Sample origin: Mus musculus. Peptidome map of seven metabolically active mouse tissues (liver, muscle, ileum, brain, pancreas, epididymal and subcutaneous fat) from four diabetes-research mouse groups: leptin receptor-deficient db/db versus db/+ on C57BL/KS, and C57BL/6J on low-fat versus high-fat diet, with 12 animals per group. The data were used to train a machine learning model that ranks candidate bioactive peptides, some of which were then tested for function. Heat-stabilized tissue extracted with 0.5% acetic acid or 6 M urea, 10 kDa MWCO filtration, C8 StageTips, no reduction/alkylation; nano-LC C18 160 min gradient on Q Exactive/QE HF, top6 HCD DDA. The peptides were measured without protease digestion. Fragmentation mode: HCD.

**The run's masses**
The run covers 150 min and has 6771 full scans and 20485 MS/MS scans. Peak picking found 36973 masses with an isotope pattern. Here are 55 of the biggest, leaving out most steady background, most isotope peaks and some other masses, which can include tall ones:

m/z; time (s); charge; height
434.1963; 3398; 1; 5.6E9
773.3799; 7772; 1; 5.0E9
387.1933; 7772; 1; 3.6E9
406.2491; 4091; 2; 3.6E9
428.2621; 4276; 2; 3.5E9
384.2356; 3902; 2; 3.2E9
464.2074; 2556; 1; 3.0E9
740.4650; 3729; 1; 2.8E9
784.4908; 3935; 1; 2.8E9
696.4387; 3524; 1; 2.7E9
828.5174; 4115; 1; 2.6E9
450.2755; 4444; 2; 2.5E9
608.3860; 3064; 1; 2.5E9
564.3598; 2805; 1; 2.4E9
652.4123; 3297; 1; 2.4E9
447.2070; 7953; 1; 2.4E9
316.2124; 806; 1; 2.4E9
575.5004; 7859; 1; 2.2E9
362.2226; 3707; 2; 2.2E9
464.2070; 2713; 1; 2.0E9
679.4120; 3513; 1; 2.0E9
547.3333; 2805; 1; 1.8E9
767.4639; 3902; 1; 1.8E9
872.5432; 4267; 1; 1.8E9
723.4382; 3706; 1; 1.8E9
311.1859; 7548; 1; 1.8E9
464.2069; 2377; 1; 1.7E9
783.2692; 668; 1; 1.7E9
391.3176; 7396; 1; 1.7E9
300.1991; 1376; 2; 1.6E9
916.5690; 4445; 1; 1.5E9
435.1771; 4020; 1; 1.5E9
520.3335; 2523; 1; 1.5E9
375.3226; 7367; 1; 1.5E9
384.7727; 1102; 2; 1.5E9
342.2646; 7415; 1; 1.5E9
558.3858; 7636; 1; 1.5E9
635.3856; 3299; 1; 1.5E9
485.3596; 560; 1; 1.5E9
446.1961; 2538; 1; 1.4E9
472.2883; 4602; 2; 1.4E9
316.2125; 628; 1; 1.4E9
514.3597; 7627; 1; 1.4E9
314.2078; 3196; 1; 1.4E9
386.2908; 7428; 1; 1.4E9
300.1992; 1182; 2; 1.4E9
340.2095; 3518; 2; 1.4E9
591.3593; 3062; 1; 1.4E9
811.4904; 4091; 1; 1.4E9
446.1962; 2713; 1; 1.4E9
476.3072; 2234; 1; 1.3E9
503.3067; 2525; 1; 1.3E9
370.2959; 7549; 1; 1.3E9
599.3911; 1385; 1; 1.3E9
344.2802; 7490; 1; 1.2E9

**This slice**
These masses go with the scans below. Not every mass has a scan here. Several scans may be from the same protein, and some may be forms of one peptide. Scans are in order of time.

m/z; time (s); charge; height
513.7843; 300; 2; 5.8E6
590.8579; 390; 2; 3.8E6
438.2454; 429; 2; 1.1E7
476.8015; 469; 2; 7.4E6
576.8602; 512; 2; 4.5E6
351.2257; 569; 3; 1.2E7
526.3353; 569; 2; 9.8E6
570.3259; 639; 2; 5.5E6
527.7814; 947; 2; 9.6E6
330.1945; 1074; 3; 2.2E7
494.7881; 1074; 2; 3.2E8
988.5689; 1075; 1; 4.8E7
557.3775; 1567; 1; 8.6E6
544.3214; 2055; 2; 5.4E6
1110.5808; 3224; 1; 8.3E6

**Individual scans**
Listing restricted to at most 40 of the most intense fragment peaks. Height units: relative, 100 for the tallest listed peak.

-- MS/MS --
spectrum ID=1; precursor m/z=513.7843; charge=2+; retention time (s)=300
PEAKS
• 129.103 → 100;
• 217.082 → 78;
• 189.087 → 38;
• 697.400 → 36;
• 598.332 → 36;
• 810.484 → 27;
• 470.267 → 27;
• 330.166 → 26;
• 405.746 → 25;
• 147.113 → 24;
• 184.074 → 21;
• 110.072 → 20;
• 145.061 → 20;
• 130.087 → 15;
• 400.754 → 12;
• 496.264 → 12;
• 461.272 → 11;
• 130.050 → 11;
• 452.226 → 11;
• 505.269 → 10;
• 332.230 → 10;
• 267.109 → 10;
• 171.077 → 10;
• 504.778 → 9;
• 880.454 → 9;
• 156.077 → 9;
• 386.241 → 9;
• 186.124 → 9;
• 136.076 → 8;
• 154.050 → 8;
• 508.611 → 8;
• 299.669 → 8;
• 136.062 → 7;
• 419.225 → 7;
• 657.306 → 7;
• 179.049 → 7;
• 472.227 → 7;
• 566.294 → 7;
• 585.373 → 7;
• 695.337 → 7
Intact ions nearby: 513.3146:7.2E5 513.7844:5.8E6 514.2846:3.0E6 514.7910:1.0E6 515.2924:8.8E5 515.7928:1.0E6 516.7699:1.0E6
Matches: {"SEIVHEGKK": "99%"}
Labelled peaks: 129.103 = y1-H2O+, 217.082 = b2+, 189.087 = a2+, 697.400 = y6+, 598.332 = y5+, 810.484 = y7+, 470.267 = y8++, 330.166 = b3+, 405.746 = y7++, 147.113 = y1+, 110.072 = imm H, 130.087 = y1-NH3+, 461.272 = y4+, 452.226 = HEGK internal, 505.269 = precursor-NH3++, 332.230 = y3+, 267.109 = HE internal, 504.778 = precursor-H2O++, 880.454 = b8+, 186.124 = GK internal, 299.669 = y5++, 566.294 = b5+, 695.337 = b6+

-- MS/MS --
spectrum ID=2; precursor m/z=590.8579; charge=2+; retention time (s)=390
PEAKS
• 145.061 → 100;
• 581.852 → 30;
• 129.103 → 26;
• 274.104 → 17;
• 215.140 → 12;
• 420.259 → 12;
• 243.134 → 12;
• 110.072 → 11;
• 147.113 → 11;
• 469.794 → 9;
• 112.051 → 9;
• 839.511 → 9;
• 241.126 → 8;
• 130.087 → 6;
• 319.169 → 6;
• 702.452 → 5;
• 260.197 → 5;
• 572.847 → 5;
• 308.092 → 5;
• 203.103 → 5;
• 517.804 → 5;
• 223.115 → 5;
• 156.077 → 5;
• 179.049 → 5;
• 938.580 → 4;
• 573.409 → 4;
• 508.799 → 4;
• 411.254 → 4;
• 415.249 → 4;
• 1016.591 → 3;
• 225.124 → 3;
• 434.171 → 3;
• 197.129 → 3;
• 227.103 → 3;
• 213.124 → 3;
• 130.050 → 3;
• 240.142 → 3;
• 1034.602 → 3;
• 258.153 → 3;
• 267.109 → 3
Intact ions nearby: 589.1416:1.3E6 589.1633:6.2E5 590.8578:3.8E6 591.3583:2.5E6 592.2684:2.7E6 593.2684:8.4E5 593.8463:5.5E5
Matches: {"EIVHEGKKIK": "99%"}
Labelled peaks: 581.852 = precursor-H2O++, 129.103 = y1-H2O+, 215.140 = a2+, 420.259 = y7++, 243.134 = b2+, 110.072 = imm H, 147.113 = y1+, 469.794 = y8++, 839.511 = y7+, 130.087 = y1-NH3+, 702.452 = y6+, 260.197 = y2+, 517.804 = b9++, 938.580 = y8+, 573.409 = y5+, 508.799 = b9-H2O++, 411.254 = y7-H2O++, 1016.591 = b9-H2O+, 225.124 = b2-H2O+, 1034.602 = b9+, 267.109 = HE internal

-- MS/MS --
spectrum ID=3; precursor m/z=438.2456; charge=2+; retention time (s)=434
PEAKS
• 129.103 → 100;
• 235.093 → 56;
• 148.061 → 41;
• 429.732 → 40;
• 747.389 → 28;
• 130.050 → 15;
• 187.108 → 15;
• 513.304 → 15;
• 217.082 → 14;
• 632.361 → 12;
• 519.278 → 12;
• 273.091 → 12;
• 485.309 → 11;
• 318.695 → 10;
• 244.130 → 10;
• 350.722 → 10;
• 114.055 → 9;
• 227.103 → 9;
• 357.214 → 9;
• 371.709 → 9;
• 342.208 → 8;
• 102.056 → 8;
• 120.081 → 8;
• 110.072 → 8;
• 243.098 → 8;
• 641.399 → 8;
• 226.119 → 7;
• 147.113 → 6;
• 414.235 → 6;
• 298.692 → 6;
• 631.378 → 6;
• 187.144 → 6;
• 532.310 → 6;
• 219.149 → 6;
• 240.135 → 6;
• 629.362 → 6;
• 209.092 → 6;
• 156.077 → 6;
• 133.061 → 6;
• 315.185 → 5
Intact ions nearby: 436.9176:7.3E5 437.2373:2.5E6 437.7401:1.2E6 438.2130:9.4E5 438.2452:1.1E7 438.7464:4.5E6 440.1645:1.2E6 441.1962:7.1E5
Matches: {"KDIKGVSE": "99%"}
Labelled peaks: 235.093 = y2+, 148.061 = y1+, 429.732 = precursor-NH3++, 747.389 = y7+, 130.050 = y1-H2O+, 187.108 = VS internal, 217.082 = y2-H2O+, 632.361 = y6+, 519.278 = y5+, 485.309 = b4+, 244.130 = b2+, 227.103 = b2-NH3+, 357.214 = b3+, 102.056 = imm E, 641.399 = b6+, 226.119 = b2-H2O+, 414.235 = DIKG internal

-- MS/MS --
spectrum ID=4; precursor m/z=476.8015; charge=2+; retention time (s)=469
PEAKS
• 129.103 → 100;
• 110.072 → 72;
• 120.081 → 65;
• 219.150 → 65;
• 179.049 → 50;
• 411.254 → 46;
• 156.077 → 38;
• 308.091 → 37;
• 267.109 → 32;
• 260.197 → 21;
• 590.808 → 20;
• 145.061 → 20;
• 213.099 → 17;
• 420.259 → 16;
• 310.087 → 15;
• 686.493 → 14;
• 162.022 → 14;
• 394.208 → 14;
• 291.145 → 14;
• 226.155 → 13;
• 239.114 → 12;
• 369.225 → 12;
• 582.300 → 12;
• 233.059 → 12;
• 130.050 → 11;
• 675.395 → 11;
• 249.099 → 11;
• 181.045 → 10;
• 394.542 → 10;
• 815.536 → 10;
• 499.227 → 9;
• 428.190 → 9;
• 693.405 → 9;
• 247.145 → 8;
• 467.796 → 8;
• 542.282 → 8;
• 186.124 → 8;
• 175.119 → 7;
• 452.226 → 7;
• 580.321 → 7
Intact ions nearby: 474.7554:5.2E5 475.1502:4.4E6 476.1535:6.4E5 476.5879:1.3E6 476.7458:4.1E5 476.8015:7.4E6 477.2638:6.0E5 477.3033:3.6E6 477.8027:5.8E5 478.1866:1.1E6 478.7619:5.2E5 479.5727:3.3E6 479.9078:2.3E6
Matches: {"HEGKKIKL": "99%"}
Labelled peaks: 110.072 = imm H, 411.254 = b7++, 267.109 = b2+, 260.197 = y2+, 686.493 = y6+, 239.114 = a2+, 675.395 = b6-H2O+, 249.099 = b2-H2O+, 815.536 = y7+, 693.405 = b6+, 467.796 = precursor-H2O++, 452.226 = b4+, 580.321 = b5+

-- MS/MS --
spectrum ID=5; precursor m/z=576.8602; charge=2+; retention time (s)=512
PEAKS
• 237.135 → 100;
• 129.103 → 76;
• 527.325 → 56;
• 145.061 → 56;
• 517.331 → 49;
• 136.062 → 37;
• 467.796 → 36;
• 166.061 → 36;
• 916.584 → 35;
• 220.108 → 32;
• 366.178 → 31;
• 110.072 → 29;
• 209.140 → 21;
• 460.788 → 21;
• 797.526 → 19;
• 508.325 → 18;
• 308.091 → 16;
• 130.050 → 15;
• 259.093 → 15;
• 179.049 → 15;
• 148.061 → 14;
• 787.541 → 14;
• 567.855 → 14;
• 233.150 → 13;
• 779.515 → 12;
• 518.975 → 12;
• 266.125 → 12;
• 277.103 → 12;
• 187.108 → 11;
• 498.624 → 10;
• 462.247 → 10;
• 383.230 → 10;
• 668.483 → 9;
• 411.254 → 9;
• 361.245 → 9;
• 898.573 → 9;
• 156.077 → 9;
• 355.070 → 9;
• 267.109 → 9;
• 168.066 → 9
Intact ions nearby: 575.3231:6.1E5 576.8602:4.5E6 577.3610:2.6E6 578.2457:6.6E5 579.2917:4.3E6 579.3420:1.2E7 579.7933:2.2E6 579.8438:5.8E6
Matches: {"VHEGKKIKLT": "99%"}
Labelled peaks: 237.135 = b2+, 527.325 = y9++, 517.331 = b9++, 916.584 = y8+, 366.178 = b3+, 110.072 = imm H, 209.140 = a2+, 460.788 = b8++, 508.325 = b9-H2O++, 787.541 = y7+, 567.855 = precursor-H2O++, 233.150 = y2+, 361.245 = y3+, 898.573 = y8-H2O+, 267.109 = HE internal

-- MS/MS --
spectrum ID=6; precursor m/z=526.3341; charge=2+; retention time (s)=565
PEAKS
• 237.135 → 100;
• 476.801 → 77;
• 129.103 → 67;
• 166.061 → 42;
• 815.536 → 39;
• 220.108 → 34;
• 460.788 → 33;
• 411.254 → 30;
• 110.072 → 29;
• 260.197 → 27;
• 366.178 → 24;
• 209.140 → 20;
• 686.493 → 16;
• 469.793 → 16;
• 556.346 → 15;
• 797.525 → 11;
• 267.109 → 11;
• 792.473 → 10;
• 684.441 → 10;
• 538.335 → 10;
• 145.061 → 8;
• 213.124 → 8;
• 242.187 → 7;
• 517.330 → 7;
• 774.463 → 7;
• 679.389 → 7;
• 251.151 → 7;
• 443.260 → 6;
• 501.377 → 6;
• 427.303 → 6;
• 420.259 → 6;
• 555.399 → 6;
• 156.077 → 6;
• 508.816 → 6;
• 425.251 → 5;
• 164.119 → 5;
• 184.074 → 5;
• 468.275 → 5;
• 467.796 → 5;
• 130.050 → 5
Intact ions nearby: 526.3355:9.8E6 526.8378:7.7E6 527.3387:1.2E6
Relative to scan 4, the neutral mass is about 99.07 Da heavier. Shared peaks include that scan's y2+, y6+ and y7+. Moved by the same mass, divided by the ion's charge: that scan's b2+ to 366.178 (b3+ here), b5+ to 679.389 (b6+ here), b6+ to 792.473 (b7+ here), b7++ to 460.788 (b8++ here).
Matches: {"VHEGKKIKL": "99%"}
Labelled peaks: 237.135 = b2+, 476.801 = y8++, 815.536 = y7+, 460.788 = b8++, 110.072 = imm H, 260.197 = y2+, 366.178 = b3+, 209.140 = a2+, 686.493 = y6+, 797.525 = y7-H2O+, 267.109 = HE internal, 792.473 = b7+, 242.187 = y2-H2O+, 517.330 = precursor-H2O++, 774.463 = b7-H2O+, 679.389 = b6+, 443.260 = EGKK internal, 501.377 = y4+, 427.303 = GKKI internal, 467.796 = y8-H2O++

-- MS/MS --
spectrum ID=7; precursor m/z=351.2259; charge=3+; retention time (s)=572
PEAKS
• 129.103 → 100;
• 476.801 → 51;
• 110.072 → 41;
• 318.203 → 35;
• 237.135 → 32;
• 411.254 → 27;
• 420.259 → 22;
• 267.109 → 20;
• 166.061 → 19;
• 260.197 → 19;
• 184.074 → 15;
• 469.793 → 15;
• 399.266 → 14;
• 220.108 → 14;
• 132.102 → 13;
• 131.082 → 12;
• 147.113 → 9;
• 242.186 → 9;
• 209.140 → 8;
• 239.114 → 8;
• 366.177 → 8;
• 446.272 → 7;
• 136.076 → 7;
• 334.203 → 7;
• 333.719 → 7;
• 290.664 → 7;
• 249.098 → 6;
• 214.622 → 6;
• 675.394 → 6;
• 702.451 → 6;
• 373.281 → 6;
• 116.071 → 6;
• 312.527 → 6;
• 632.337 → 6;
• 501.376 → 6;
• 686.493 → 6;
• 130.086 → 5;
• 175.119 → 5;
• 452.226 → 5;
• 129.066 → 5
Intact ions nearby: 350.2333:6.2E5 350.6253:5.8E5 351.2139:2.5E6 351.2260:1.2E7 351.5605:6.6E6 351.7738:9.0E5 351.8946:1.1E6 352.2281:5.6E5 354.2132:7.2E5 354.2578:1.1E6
Same neutral mass as scan 6, at another charge and at about the same time. The peaks in common include that scan's b2+, b3+, y2+, y4+, y6+ and y8++.
Matches: {"VHEGKKIKL": "99%"}
Labelled peaks: 476.801 = y8++, 110.072 = imm H, 318.203 = y8+++, 237.135 = b2+, 260.197 = y2+, 399.266 = y7-H2O++, 132.102 = y1+, 242.186 = y2-H2O+, 209.140 = a2+, 366.177 = b3+, 373.281 = y3+, 501.376 = y4+, 686.493 = y6+, 452.226 = HEGK internal

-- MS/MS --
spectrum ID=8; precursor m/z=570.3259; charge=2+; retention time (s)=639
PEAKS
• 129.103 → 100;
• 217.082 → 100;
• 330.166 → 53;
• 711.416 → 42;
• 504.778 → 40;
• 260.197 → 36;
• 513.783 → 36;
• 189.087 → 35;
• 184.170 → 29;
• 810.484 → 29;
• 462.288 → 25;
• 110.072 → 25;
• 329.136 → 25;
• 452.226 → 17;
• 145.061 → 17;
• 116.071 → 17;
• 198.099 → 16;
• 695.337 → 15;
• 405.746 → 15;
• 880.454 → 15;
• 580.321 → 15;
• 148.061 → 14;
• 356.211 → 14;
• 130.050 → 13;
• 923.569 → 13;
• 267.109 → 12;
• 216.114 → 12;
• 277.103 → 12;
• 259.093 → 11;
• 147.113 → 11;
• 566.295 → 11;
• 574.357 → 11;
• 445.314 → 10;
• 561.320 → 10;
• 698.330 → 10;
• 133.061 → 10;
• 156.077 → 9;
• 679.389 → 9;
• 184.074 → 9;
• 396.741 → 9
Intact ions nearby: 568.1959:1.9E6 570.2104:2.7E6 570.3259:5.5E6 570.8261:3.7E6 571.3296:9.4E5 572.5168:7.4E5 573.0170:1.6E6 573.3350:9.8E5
Relative to scan 1, the neutral mass is about 113.08 Da heavier. The peaks in common include scan 1's b2+, b3+, b5+, b6+ and b8+. Shifted by that mass, divided by the ion's charge: scan 1's y1+ to 260.197 (y2+ here), y3+ to 445.314 (y4+ here), y4+ to 574.357 (y5+ here), y5+ to 711.416 (y6+ here), y5++ to 356.211 (y6++ here).
Matches: {"SEIVHEGKKI": "99%"}
Labelled peaks: 217.082 = b2+, 330.166 = b3+, 711.416 = y6+, 504.778 = b9++, 260.197 = y2+, 189.087 = a2+, 810.484 = y7+, 462.288 = y8++, 110.072 = imm H, 452.226 = HEGK internal, 695.337 = b6+, 405.746 = y7++, 880.454 = b8+, 356.211 = y6++, 923.569 = y8+, 267.109 = HE internal, 566.295 = b5+, 574.357 = y5+, 445.314 = y4+, 561.320 = precursor-H2O++, 396.741 = y7-H2O++

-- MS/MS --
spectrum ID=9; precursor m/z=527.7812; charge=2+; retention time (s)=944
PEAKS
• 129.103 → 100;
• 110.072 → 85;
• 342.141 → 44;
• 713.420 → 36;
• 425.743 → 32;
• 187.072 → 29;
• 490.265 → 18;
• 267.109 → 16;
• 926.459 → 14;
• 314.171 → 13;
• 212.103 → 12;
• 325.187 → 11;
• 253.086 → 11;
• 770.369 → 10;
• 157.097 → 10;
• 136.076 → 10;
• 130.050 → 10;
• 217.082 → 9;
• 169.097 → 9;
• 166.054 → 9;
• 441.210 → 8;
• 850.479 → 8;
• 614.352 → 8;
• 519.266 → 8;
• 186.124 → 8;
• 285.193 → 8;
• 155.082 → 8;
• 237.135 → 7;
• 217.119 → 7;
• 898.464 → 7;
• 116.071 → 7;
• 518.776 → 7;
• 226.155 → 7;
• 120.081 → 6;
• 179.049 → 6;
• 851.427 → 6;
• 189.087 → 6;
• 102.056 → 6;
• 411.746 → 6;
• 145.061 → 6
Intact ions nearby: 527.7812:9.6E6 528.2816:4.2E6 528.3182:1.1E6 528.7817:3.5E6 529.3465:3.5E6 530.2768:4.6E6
Matches: {"KGVSEIVHEG": "99%"}
Labelled peaks: 129.103 = GV-CO internal, 110.072 = imm H, 342.141 = y3+, 713.420 = b7+, 425.743 = b8++, 187.072 = y2-H2O+, 490.265 = b9++, 267.109 = HE internal, 926.459 = y9+, 770.369 = y7+, 157.097 = GV internal, 217.082 = SE internal, 169.097 = b2-NH3+, 441.210 = y4+, 850.479 = b8+, 614.352 = b6+, 519.266 = precursor-NH3++, 186.124 = b2+, 285.193 = b3+, 237.135 = VH internal, 518.776 = precursor-H2O++, 851.427 = y8-H2O+, 189.087 = SE-CO internal, 102.056 = imm E

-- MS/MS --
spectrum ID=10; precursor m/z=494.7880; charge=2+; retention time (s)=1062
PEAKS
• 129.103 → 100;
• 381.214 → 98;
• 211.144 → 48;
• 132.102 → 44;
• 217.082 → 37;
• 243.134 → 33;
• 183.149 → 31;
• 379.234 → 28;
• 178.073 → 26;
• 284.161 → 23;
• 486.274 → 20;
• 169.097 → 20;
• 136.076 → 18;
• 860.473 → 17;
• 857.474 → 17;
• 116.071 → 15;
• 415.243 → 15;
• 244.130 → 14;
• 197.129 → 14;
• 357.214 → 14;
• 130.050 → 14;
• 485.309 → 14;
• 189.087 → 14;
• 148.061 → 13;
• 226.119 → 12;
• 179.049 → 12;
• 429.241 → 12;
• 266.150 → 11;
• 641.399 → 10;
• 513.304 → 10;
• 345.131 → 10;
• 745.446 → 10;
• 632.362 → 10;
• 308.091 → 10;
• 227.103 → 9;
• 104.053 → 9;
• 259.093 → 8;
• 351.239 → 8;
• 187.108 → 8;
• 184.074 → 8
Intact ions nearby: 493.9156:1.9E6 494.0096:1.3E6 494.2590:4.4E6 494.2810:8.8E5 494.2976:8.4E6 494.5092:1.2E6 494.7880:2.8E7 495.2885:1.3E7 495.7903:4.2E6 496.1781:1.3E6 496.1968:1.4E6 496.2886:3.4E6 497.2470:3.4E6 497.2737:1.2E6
Compared with scan 3, this peptide measures about 113.08 Da heavier. The peaks in common include that scan's b2+, b3+, b4+ and b6+. Moved by the same mass: that scan's y5+ to 632.362 (y6+ here), y6+ to 745.446 (y7+ here), y7+ to 860.473 (y8+ here).
Matches: {"KDIKGVSEI": "99%"}
Labelled peaks: 132.102 = y1+, 243.134 = y2-H2O+, 486.274 = precursor-NH3++, 860.473 = y8+, 857.474 = b8+, 244.130 = b2+, 357.214 = b3+, 485.309 = b4+, 226.119 = b2-H2O+, 429.241 = b8++, 641.399 = b6+, 745.446 = y7+, 632.362 = y6+, 227.103 = b2-NH3+

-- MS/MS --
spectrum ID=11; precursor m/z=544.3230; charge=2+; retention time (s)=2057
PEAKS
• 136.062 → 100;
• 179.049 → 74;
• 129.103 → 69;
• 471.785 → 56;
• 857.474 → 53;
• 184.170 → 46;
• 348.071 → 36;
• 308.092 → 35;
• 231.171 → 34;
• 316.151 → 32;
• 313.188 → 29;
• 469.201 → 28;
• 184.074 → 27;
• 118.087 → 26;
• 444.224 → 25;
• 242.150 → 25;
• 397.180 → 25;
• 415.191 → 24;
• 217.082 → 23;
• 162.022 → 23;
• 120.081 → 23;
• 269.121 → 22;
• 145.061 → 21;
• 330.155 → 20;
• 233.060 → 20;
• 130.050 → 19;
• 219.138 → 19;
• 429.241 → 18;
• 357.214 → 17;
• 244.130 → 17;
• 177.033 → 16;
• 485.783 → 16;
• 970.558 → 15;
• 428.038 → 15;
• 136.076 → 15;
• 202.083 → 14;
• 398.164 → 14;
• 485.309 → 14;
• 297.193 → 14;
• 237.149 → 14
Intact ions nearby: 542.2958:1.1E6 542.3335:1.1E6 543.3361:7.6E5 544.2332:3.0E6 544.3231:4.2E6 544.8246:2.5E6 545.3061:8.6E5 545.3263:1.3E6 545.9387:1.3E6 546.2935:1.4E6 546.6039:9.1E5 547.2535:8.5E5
Relative to scan 10, the neutral mass is about 99.07 Da heavier. Shared peaks include that scan's b2+, b3+, b4+, b8+ and b8++. Moved by the same mass: scan 10's y1+ to 231.171 (y2+ here).
Matches: {"KDIKGVSEIV": "99%"}
Labelled peaks: 857.474 = b8+, 231.171 = y2+, 118.087 = y1+, 429.241 = b8++, 357.214 = b3+, 244.130 = b2+, 485.783 = b9++, 970.558 = b9+, 485.309 = b4+

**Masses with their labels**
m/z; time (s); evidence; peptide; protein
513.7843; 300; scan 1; SEIVHEGKK; Fabp1
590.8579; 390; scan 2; EIVHEGKKIK; Fabp1
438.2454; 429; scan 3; KDIKGVSE; Fabp1
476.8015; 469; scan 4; HEGKKIKL; Fabp1
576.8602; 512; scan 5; VHEGKKIKLT; Fabp1
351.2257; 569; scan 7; VHEGKKIKL; Fabp1
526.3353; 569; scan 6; VHEGKKIKL; Fabp1
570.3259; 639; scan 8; SEIVHEGKKI; Fabp1
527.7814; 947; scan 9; KGVSEIVHEG; Fabp1
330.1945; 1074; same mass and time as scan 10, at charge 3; KDIKGVSEI; Fabp1
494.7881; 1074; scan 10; KDIKGVSEI; Fabp1
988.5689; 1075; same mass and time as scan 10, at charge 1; KDIKGVSEI; Fabp1
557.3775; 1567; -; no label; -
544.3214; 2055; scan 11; KDIKGVSEIV; Fabp1
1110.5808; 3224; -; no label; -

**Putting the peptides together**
- Scans 1, 2, 3, 4, 5, 6, 7, 8, 9, 10 and 11: 10 peptides of Fatty acid-binding protein, liver (Fabp1, P12710). These scans cover residues 33-51 of its 127 residues.